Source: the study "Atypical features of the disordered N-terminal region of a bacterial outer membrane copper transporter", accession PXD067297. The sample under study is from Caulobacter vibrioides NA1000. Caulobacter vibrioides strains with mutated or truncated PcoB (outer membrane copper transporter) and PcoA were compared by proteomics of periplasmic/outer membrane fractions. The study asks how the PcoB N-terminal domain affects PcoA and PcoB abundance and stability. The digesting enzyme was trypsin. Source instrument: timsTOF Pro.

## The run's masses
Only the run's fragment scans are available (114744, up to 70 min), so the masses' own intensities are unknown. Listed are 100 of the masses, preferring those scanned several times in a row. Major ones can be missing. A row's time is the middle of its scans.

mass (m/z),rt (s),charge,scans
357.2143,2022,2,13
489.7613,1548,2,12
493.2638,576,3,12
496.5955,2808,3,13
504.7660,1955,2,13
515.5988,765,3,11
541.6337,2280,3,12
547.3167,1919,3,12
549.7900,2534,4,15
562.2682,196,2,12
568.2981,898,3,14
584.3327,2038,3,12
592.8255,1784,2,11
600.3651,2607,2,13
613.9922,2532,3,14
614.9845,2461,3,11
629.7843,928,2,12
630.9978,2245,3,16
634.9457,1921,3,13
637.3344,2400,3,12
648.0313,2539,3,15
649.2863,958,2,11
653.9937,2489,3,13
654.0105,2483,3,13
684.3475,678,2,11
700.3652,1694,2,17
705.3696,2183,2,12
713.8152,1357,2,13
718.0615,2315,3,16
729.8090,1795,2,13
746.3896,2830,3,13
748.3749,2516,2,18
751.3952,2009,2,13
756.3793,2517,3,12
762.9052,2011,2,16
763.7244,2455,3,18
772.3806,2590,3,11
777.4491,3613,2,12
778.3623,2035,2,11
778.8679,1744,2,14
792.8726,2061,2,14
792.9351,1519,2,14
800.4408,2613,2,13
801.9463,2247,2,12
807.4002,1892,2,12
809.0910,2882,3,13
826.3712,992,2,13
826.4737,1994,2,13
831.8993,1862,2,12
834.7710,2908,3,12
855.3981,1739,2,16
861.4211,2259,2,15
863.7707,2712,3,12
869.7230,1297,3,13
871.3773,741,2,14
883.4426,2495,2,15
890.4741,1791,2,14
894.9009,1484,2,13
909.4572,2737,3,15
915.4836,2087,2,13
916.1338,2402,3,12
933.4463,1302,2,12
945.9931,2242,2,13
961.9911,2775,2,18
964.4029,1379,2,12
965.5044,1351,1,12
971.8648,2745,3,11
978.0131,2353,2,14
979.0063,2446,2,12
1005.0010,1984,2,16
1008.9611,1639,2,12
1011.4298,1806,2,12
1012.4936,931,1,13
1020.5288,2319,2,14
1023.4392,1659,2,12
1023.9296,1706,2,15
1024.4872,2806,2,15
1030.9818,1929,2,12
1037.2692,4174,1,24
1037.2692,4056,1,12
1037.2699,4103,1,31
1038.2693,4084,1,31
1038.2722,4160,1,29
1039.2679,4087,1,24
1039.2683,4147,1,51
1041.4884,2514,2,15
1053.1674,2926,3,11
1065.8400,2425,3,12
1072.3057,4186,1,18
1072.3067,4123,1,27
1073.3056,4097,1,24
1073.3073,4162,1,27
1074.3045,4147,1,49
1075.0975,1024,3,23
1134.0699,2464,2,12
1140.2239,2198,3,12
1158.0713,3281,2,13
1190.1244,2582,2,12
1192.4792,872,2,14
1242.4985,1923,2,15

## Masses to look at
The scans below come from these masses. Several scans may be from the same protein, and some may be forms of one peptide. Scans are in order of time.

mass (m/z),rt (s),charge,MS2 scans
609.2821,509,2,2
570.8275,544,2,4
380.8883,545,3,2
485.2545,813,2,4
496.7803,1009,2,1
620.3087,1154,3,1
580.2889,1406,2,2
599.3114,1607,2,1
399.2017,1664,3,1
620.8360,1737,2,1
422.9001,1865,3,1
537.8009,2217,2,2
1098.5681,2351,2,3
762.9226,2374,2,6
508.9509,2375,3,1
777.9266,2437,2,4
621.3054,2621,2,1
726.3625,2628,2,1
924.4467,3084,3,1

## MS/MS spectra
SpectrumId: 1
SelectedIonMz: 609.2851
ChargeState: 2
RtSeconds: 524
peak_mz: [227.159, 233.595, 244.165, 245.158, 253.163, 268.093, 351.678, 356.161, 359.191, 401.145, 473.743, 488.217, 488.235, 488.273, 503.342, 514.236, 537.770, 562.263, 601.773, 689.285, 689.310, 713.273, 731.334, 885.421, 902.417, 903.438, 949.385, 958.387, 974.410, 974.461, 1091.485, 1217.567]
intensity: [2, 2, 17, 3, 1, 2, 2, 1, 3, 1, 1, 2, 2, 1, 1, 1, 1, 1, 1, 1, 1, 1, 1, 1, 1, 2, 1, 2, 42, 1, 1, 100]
Peptide call: SGFC[Carbamidomethyl]FLFDPK
Assignment confidence: 0.60
Not ruled out: something else (confidence 0.40)
From: Uncharacterized protein (B7Z12_15480, A0A258D0B7), if the peptide is right
Peak labels: 1217.57 = precursor, 974.41 = b8, 244.17 = y2, 359.19 = y3

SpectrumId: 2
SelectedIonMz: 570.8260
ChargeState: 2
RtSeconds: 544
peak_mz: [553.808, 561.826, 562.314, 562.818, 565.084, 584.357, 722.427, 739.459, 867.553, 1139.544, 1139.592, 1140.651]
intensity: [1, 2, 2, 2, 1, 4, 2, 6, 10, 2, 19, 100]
Peptide call: GTDKPLTRPR
Assignment confidence: 0.60
Not ruled out: something else (confidence 0.40)
From: Inosine-uridine nucleoside N-ribohydrolase (CCNA_02698, A0A0H3CBA8), if the peptide is right
Peak labels: 1140.65 = precursor, 867.55 = y7, 739.46 = y6, 562.82 = precursor-NH3^2+ iso1, 562.31 = precursor-NH3^2+, 722.43 = y6-NH3, 561.83 = precursor-H2O^2+

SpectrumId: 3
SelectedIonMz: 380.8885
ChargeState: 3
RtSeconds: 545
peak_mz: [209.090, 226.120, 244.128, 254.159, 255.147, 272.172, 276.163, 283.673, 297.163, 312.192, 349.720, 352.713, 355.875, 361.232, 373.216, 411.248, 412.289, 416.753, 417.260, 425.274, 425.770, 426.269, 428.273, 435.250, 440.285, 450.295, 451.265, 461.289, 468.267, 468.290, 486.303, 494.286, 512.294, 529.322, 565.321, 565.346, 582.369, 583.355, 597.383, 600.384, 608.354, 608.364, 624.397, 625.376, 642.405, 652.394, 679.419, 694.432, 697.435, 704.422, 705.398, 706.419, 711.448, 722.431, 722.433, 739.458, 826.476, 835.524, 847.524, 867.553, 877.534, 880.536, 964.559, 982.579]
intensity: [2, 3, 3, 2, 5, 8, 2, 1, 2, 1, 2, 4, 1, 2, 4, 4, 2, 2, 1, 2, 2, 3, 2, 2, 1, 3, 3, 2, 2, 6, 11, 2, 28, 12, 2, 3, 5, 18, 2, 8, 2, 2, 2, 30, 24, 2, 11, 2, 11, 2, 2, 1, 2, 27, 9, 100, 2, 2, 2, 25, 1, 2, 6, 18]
Peptide call: GTDKPLTRPR
Assignment confidence: 0.99
From: Inosine-uridine nucleoside N-ribohydrolase (CCNA_02698, A0A0H3CBA8)
Peak labels: 739.46 = y6, 625.38 = y5-NH3, 512.29 = y4-NH3, 722.43 = y6-NH3, 867.55 = y7, 642.41 = y5, 982.58 = y8, 529.32 = y4, 272.17 = y2, 468.29 = int(PLTR), 255.15 = y2-NH3, 411.25 = y3-NH3, 565.35 = int(PLTRP), 244.13 = int(DK), 624.40 = y5-H2O, 425.27 = y7-H2O^2+, 425.77 = y7-NH3^2+, 428.27 = y3, 435.25 = b8^2+, 312.19 = int(PLT), 440.29 = int(KPLT)

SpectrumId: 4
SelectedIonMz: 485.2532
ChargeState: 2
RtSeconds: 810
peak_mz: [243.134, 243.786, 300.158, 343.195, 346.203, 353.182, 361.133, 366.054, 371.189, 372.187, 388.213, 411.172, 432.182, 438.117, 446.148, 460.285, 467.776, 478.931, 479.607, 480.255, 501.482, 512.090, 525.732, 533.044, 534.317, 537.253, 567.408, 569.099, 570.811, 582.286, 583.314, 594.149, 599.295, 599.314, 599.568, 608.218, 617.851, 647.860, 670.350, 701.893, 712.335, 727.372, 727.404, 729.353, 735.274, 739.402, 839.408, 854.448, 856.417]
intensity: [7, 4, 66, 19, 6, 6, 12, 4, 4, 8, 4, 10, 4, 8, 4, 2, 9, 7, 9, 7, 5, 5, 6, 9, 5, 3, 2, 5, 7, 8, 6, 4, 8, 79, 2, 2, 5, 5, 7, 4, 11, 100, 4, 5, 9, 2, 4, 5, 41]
Peptide call: IEGAPPETR
Assignment confidence: 0.99
From: 1-acyl-sn-glycerol-3-phosphate acyltransferase (CCNA_01977, A0A0H3C8N9)
Peak labels: 727.37 = y7, 599.31 = y5, 300.16 = b3, 856.42 = y8, 343.20 = a4, 582.29 = y5-NH3, 670.35 = y6, 243.13 = b2, 353.18 = b4-H2O, 371.19 = b4

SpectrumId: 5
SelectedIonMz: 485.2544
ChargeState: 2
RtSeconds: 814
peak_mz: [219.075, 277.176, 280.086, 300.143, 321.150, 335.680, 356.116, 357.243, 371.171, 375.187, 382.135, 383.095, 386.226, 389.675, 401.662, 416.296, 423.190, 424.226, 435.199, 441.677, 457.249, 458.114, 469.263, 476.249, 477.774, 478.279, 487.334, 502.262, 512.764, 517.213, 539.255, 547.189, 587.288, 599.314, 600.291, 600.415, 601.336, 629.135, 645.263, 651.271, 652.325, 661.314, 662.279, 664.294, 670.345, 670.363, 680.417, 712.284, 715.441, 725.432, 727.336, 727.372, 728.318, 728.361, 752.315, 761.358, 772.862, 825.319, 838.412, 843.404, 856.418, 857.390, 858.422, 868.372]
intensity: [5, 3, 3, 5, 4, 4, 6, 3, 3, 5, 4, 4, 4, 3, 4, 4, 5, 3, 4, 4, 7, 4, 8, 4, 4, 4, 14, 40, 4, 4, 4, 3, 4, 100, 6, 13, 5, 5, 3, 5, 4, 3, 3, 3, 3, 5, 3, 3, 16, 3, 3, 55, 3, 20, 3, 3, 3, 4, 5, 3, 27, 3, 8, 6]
The same precursor as scan 4 and at about the same time. Recurring here: scan 4's y5, y6, y7 and y8.
Peptide call: IEGAPPETR
Assignment confidence: 0.99
From: 1-acyl-sn-glycerol-3-phosphate acyltransferase (CCNA_01977, A0A0H3C8N9)
Peak labels: 599.31 = y5, 727.37 = y7, 502.26 = y4, 856.42 = y8, 838.41 = y8-H2O, 476.25 = precursor-H2O^2+, 335.68 = y6^2+, 670.35 = y6

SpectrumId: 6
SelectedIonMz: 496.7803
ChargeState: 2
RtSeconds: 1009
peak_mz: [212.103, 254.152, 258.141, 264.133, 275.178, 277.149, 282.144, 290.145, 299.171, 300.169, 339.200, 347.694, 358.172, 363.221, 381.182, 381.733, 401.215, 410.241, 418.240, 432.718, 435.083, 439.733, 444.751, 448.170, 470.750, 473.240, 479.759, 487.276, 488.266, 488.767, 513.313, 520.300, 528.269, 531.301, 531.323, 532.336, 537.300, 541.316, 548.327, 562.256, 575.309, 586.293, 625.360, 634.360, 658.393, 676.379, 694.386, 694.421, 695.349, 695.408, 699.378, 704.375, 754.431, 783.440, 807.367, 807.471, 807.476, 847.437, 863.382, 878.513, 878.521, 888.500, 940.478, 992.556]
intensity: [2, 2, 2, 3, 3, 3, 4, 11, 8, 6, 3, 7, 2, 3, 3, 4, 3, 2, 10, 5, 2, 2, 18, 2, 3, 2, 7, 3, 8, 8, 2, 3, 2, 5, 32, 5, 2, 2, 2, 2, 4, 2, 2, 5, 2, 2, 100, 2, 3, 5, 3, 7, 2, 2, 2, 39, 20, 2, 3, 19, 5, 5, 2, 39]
Peptide call: NALYLKDR
Assignment confidence: 0.99
From: Inosine-uridine nucleoside N-ribohydrolase (CCNA_02698, A0A0H3CBA8)
Peak labels: 694.39 = y5, 992.56 = precursor, 807.47 = y6, 531.32 = y4, 878.51 = y7, 290.15 = y2, 418.24 = y3, 488.77 = precursor-NH3^2+ iso1, 299.17 = b3, 488.27 = precursor-NH3^2+, 347.69 = y5^2+, 282.14 = b3-NH3, 401.22 = y3-NH3, 513.31 = y4-H2O, 676.38 = y5-H2O

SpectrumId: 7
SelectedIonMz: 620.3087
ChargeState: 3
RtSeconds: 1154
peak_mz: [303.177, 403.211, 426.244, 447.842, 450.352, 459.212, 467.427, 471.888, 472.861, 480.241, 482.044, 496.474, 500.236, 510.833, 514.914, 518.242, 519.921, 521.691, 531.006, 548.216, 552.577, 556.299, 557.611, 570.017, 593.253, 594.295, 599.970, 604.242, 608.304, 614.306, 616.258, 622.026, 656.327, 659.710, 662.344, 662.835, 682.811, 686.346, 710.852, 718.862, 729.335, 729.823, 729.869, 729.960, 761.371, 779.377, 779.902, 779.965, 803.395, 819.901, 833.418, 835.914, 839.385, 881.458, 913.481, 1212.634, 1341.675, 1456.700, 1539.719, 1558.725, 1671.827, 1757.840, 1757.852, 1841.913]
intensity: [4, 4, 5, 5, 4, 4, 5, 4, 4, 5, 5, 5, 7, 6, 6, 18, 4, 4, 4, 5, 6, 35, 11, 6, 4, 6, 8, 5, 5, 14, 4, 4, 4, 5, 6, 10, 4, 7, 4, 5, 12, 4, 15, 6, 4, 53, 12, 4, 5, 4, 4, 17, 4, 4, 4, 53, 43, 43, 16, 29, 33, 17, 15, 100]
Peptide call: TSITDETPTARPSPETR
Assignment confidence: 0.99
From: Transcriptional regulator TipR (tipR, A0A0H3C6G9)
Peak labels: 1212.63 = y11, 779.38 = y14^2+, 1456.70 = y13, 1341.68 = y12, 556.30 = y10^2+, 518.24 = b5, 835.91 = y15^2+, 1539.72 = y14-H2O, 1757.85 = y16, 614.31 = precursor-H2O^3+, 662.84 = y12-NH3^2+, 686.35 = y6, 500.24 = b5-H2O, 662.34 = y12-H2O^2+, 426.24 = int(PTAR), 718.86 = b14-H2O^2+, 913.48 = y8, 403.21 = b4, 519.92 = y14^3+

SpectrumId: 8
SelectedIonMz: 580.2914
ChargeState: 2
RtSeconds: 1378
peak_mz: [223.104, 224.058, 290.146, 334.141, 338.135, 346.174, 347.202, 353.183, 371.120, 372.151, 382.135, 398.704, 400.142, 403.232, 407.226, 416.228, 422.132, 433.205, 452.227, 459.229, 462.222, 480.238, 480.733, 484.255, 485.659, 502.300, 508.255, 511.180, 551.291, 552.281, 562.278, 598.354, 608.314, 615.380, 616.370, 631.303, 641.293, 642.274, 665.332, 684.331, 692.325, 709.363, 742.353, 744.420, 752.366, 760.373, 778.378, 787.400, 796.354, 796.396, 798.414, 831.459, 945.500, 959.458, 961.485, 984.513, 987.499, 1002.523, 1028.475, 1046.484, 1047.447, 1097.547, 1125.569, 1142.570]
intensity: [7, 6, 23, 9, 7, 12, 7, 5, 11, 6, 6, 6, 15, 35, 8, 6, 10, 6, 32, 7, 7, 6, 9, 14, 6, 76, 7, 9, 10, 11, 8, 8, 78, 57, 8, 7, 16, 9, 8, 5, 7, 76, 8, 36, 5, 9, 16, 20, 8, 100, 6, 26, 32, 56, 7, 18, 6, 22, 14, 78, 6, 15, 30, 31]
Peptide call: not identified
Several fragments fit a peptide of similar m/z: GTGNSEIVLDR, 2+, precursor 580.80. Ions: 290.15 = y2, 403.23 = y3, 502.30 = y4, 615.38 = y5, 744.42 = y6, 831.46 = y7, 945.50 = y8, 1002.52 = y9

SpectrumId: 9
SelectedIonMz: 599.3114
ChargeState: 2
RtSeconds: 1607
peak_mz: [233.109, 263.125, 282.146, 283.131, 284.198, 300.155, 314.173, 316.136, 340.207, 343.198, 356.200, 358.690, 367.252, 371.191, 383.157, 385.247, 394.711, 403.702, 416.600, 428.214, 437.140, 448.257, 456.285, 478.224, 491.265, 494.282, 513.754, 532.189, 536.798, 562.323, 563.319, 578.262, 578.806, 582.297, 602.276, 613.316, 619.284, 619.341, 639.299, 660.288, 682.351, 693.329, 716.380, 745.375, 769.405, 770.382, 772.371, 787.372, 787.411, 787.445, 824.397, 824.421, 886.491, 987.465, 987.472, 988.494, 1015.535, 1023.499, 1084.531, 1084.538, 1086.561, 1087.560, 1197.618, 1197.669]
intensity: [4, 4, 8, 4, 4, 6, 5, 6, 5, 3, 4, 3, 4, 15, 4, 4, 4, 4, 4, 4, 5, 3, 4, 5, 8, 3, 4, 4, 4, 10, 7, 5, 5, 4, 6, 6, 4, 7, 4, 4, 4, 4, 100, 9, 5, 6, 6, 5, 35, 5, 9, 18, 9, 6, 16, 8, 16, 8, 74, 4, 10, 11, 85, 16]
Peptide call: LPYFDHIHR
Assignment confidence: 0.98
From: Glycosyl transferase family protein (CCNA_00502, A0A0H3C700)
Peak labels: 1197.62 = precursor, 1084.53 = y8, 824.42 = y6, 987.47 = y7, 562.32 = y4, 1023.50 = b8, 403.70 = y6-H2O^2+, 356.20 = b3-H2O

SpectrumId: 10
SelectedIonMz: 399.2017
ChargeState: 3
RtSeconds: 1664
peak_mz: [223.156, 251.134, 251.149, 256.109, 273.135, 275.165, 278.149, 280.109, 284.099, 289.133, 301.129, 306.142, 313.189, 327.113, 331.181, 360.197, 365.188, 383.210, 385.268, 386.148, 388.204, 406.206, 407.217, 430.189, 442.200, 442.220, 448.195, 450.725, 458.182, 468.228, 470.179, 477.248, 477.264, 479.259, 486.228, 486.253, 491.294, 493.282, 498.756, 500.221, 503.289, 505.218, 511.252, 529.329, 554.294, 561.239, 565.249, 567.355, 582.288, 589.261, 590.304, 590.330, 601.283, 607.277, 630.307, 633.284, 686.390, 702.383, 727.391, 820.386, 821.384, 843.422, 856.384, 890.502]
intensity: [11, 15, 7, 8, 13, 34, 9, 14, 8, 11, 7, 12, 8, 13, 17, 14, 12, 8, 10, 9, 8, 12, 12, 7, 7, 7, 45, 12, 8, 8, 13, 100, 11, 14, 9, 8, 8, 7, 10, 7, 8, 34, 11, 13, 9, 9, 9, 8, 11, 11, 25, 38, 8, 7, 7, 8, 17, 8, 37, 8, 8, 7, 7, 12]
Peptide call: TGFYHIAMGAK
Assignment confidence: 0.99
From: 1-acyl-sn-glycerol-3-phosphate acyltransferase (CCNA_01977, A0A0H3C8N9)
Peak labels: 477.25 = y5, 448.20 = int(FYH), 590.33 = y6, 727.39 = y7, 275.17 = y3, 505.22 = int(GFYH), 406.21 = y4, 306.14 = b3, 278.15 = a3

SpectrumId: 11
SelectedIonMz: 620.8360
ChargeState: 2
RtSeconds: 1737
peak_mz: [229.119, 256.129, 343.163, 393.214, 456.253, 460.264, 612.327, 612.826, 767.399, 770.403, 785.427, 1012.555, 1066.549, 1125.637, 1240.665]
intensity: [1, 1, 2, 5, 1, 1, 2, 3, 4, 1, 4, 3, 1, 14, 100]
Peptide call: DLGGIPLDRER
Assignment confidence: 0.99
From: 1-acyl-sn-glycerol-3-phosphate acyltransferase (CCNA_01977, A0A0H3C8N9)
Peak labels: 1240.67 = precursor, 1125.64 = y10, 393.21 = y6^2+, 785.43 = y6, 1012.56 = y9, 612.83 = precursor-NH3^2+ iso1, 612.33 = precursor-NH3^2+, 343.16 = b4, 229.12 = b2, 456.25 = b5, 1066.55 = b10, 460.26 = y3

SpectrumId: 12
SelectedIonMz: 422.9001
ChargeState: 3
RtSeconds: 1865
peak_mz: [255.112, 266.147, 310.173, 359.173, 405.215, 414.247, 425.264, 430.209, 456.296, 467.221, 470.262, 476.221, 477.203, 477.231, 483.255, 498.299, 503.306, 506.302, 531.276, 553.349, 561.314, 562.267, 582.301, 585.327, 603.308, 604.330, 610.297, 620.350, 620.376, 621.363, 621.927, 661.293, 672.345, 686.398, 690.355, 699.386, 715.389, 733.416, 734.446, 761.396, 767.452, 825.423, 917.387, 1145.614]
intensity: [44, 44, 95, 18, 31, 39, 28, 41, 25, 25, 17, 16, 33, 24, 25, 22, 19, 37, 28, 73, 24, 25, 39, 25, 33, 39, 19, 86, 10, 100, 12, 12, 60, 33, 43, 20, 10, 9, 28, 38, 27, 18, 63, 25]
Peptide call: DRFGLTAPVYK
Assignment confidence: 0.90
From: Inosine-uridine nucleoside N-ribohydrolase (CCNA_02698, A0A0H3CBA8)
Peak labels: 310.17 = y2, 672.35 = b6-H2O, 255.11 = b2-NH3, 690.36 = b6, 761.40 = b7, 506.30 = y4, 470.26 = b9-H2O^2+, 476.22 = b4

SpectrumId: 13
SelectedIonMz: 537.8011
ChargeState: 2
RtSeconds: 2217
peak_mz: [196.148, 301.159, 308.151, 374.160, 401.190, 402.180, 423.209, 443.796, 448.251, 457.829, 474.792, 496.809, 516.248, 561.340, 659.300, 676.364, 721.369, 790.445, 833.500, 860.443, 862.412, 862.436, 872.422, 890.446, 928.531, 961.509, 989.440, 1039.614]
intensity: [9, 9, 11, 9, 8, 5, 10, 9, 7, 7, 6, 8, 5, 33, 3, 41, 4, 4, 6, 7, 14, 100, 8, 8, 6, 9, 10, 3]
Peptide call: IVWDIATTR
Assignment confidence: 0.99
From: DUF86 domain-containing protein (CCNA_03175, A0A0H3CBM2)
Peak labels: 862.44 = y7, 676.36 = y6, 561.34 = y5, 423.21 = y7-NH3^2+, 961.51 = y8, 448.25 = y4

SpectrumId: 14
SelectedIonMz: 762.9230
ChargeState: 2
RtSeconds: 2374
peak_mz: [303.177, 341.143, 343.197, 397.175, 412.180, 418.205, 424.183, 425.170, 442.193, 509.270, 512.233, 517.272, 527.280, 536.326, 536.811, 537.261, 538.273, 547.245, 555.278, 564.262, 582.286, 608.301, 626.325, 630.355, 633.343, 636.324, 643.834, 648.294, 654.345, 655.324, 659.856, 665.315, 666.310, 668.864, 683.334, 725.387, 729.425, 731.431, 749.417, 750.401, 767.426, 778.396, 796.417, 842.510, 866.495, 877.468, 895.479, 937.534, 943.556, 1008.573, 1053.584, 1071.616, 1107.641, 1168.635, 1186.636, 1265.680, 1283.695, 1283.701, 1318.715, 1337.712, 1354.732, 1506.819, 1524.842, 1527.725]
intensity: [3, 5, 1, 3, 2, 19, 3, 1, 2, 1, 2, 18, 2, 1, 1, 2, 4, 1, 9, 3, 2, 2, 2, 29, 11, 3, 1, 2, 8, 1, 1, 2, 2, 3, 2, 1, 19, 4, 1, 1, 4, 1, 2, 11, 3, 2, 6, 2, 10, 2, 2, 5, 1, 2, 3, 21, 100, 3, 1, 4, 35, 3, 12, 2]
Peptide call: ALAAGPETLALVGGER
Assignment confidence: 0.60
Not ruled out: something else (confidence 0.40)
From: a variant or close relative of Glycosyl transferase family protein (CCNA_00502, A0A0H3C700), if the peptide is right
Peak labels: 630.36 = y6, 418.21 = y4, 517.27 = y5, 1524.84 = precursor, 895.48 = b10, 1008.57 = b11, 1107.64 = b12
Another precursor seems to contribute: GLAPDQTLVLVNGAR, 2+, precursor 762.43. Ions: 303.18 = y3, 582.29 = b6, 683.33 = b7, 796.42 = b8

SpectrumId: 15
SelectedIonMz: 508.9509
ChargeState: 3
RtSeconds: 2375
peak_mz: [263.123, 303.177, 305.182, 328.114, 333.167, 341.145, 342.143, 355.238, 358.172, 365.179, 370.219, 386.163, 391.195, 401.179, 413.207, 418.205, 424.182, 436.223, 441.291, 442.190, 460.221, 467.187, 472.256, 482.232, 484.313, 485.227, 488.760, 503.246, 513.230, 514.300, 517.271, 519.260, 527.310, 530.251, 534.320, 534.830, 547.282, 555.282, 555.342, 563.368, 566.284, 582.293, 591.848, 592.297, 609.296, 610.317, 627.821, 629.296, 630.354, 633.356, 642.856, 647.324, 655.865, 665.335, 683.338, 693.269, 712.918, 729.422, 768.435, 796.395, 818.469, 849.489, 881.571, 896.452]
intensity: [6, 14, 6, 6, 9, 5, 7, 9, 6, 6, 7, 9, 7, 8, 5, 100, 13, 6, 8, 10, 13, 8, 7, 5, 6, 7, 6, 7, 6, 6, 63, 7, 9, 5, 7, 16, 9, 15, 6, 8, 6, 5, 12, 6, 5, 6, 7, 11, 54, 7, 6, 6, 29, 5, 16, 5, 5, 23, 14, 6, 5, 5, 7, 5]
Peptide call: ALAAGPETLALVGGER
Assignment confidence: 0.90
From: a variant or close relative of Glycosyl transferase family protein (CCNA_00502, A0A0H3C700)
Peak labels: 418.21 = y4, 517.27 = y5, 630.35 = y6, 401.18 = y4-NH3, 592.30 = b7-H2O, 610.32 = b7

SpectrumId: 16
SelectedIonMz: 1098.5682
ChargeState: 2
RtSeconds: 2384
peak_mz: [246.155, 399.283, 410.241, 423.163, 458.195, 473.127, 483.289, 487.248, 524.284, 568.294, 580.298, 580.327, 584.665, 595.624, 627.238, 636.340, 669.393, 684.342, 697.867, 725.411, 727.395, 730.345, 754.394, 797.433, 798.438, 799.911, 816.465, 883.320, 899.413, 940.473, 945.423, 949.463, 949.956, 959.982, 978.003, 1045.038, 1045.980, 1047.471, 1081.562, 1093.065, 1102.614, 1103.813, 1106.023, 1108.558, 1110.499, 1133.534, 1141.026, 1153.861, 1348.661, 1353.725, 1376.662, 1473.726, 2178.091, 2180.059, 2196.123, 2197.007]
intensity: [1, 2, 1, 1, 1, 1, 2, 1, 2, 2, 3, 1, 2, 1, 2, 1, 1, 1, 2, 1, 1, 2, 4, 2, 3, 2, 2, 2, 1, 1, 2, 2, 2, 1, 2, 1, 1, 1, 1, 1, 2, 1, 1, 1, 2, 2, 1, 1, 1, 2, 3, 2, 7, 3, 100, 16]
Peptide call: unidentified

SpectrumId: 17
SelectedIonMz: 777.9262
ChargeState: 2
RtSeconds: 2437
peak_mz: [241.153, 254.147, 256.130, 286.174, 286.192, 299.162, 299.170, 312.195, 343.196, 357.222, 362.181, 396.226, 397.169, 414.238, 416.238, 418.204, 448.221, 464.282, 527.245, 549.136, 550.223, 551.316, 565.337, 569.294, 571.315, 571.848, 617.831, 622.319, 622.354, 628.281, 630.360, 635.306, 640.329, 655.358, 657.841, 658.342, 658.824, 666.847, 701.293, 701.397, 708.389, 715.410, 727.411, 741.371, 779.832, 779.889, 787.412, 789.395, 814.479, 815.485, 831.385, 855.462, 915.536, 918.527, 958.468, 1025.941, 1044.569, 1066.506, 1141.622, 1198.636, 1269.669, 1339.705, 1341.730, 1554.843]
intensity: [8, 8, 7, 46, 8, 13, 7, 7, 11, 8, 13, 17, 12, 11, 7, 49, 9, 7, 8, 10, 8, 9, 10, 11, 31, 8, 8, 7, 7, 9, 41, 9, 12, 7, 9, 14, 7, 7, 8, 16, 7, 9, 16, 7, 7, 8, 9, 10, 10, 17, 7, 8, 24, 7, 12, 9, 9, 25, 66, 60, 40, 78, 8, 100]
Peptide call: TLAAGPETLALVGGER
Assignment confidence: 0.99
From: Glycosyl transferase family protein (CCNA_00502, A0A0H3C700)
Peak labels: 1554.84 = precursor, 1141.62 = y11, 1198.64 = y12, 418.20 = y4, 286.17 = b3, 630.36 = y6, 1269.67 = y13, 571.32 = y11^2+, 915.54 = y9, 396.23 = b5-H2O, 701.40 = y7, 727.41 = y15^2+, 640.33 = b7, 414.24 = b5, 814.48 = y8, 1044.57 = y10, 622.32 = b7-H2O, 741.37 = b8

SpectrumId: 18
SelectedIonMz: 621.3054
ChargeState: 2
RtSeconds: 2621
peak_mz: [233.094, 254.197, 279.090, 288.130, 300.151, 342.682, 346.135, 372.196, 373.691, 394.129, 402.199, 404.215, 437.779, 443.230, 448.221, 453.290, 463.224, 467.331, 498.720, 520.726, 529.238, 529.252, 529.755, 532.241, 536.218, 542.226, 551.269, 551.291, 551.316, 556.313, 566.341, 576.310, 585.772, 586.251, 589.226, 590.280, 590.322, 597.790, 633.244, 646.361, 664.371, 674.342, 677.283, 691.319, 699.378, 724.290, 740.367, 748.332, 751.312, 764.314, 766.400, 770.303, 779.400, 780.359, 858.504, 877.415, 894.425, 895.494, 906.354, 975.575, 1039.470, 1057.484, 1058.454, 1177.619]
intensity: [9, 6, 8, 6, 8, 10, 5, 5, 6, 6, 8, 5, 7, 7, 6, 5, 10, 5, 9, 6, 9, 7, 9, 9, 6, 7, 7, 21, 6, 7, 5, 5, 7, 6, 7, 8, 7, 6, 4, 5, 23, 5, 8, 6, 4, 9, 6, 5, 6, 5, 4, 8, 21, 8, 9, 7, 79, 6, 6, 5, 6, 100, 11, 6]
Peptide call: ALYDDLFDAAK
Assignment confidence: 0.99
From: Acetyltransferase, GNAT superfamily (CCNA_03523, A0A0H3CF60)
Peak labels: 1057.48 = y9, 894.43 = y8, 664.37 = y6, 551.29 = y5, 779.40 = y7, 463.22 = b4, 529.76 = y9^2+ iso1, 529.25 = y9^2+, 877.42 = y8-NH3, 691.32 = b6, 520.73 = y9-NH3^2+, 394.13 = int(YDD), 1039.47 = y9-H2O, 404.22 = y4, 646.36 = y6-H2O

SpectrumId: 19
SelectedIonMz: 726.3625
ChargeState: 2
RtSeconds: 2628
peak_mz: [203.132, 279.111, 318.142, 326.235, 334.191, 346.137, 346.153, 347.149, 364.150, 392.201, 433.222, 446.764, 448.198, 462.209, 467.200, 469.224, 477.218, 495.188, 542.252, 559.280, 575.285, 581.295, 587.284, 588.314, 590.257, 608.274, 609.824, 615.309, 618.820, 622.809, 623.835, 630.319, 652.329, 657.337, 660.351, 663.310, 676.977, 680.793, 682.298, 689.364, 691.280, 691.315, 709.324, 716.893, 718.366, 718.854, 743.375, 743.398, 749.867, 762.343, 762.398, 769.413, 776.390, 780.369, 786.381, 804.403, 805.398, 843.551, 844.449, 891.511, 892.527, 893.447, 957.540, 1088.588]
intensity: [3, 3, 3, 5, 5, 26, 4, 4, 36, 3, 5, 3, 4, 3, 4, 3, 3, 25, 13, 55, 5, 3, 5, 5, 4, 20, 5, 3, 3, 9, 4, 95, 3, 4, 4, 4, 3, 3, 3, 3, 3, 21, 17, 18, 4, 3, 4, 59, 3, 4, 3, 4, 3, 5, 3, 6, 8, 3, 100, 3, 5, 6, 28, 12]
Peptide call: DTFMLTIAPEGTR
Assignment confidence: 0.99
From: 1-acyl-sn-glycerol-3-phosphate acyltransferase (CCNA_01977, A0A0H3C8N9)
Peak labels: 844.45 = y8, 630.32 = y6, 743.40 = y7, 559.28 = y5, 364.15 = b3, 957.54 = y9, 346.14 = b3-H2O, 495.19 = b4, 691.32 = b6-H2O, 608.27 = b5, 709.32 = b6, 542.25 = y5-NH3, 1088.59 = y10, 804.40 = b7-H2O, 893.45 = b8, 609.82 = y11-NH3^2+, 590.26 = b5-H2O, 392.20 = int(FML)

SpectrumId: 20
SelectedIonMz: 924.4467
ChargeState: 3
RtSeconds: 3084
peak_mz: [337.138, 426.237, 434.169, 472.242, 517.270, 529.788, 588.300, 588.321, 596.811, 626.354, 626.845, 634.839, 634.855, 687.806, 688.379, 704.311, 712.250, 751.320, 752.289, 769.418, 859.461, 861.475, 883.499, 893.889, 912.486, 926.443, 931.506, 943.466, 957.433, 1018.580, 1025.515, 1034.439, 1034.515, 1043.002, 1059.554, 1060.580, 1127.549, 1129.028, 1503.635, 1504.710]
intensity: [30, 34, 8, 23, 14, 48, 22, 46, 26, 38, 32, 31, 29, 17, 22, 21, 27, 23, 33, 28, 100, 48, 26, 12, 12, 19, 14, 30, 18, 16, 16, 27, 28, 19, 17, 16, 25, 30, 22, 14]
Peptide call: AEGELFGPSAWDDQPIQAATVAVDGAR
Assignment confidence: 0.60
Not ruled out: something else (confidence 0.40)
From: Inosine-uridine nucleoside N-ribohydrolase (CCNA_02698, A0A0H3CBA8), if the peptide is right
Peak labels: 859.46 = y9, 529.79 = y11^2+, 634.86 = y13^2+, 1034.52 = y20^2+, 1127.55 = y22-H2O^2+, 588.30 = y6, 1503.64 = b14, 1025.52 = y20-H2O^2+, 517.27 = y5, 912.49 = y10-H2O

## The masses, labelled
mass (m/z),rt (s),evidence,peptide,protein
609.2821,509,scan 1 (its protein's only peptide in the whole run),SGFC[Carbamidomethyl]FLFDPK (uncertain),"Uncharacterized protein (A0A258D0B7), if the peptide is right (rests on one peptide)"
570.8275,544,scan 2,GTDKPLTRPR (uncertain),"Inosine-uridine nucleoside N-ribohydrolase (A0A0H3CBA8), if the peptide is right"
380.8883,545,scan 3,GTDKPLTRPR,Inosine-uridine nucleoside N-ribohydrolase (A0A0H3CBA8)
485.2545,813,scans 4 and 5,IEGAPPETR,1-acyl-sn-glycerol-3-phosphate acyltransferase (A0A0H3C8N9)
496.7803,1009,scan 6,NALYLKDR,Inosine-uridine nucleoside N-ribohydrolase (A0A0H3CBA8)
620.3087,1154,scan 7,TSITDETPTARPSPETR,tipR
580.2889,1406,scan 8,unknown,-
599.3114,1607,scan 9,LPYFDHIHR,Glycosyl transferase family protein (A0A0H3C700)
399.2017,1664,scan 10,TGFYHIAMGAK,1-acyl-sn-glycerol-3-phosphate acyltransferase (A0A0H3C8N9)
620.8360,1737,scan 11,DLGGIPLDRER,1-acyl-sn-glycerol-3-phosphate acyltransferase (A0A0H3C8N9)
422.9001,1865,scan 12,DRFGLTAPVYK,Inosine-uridine nucleoside N-ribohydrolase (A0A0H3CBA8)
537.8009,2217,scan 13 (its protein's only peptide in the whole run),IVWDIATTR,DUF86 domain-containing protein (A0A0H3CBM2) (rests on one peptide)
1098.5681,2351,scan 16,unknown,-
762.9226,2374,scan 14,ALAAGPETLALVGGER (uncertain),"a variant or close relative of Glycosyl transferase family protein (A0A0H3C700), if the peptide is right"
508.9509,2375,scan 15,ALAAGPETLALVGGER,a variant or close relative of Glycosyl transferase family protein (A0A0H3C700)
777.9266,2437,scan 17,TLAAGPETLALVGGER,Glycosyl transferase family protein (A0A0H3C700)
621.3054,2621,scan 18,ALYDDLFDAAK,"Acetyltransferase, GNAT superfamily (A0A0H3CF60)"
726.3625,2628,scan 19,DTFMLTIAPEGTR,1-acyl-sn-glycerol-3-phosphate acyltransferase (A0A0H3C8N9)
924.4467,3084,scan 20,AEGELFGPSAWDDQPIQAATVAVDGAR (uncertain),"Inosine-uridine nucleoside N-ribohydrolase (A0A0H3CBA8), if the peptide is right"

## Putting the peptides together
- Scans 3, 6 and 12: 3 peptides of Inosine-uridine nucleoside N-ribohydrolase (CCNA_02698, A0A0H3CBA8). These scans cover residues 50-76 of its 323 residues. Scans 2 and 20 may belong here too.
- Scans 4, 5, 10, 11 and 19: 4 peptides of 1-acyl-sn-glycerol-3-phosphate acyltransferase (CCNA_01977, A0A0H3C8N9). These scans cover residues 23-31, 79-89, 105-117 and 125-135 of its 196 residues.
- Scans 9, 15 and 17: 3 peptides of Glycosyl transferase family protein (CCNA_00502, A0A0H3C700) or of its close relatives. Scan 14 may belong here too.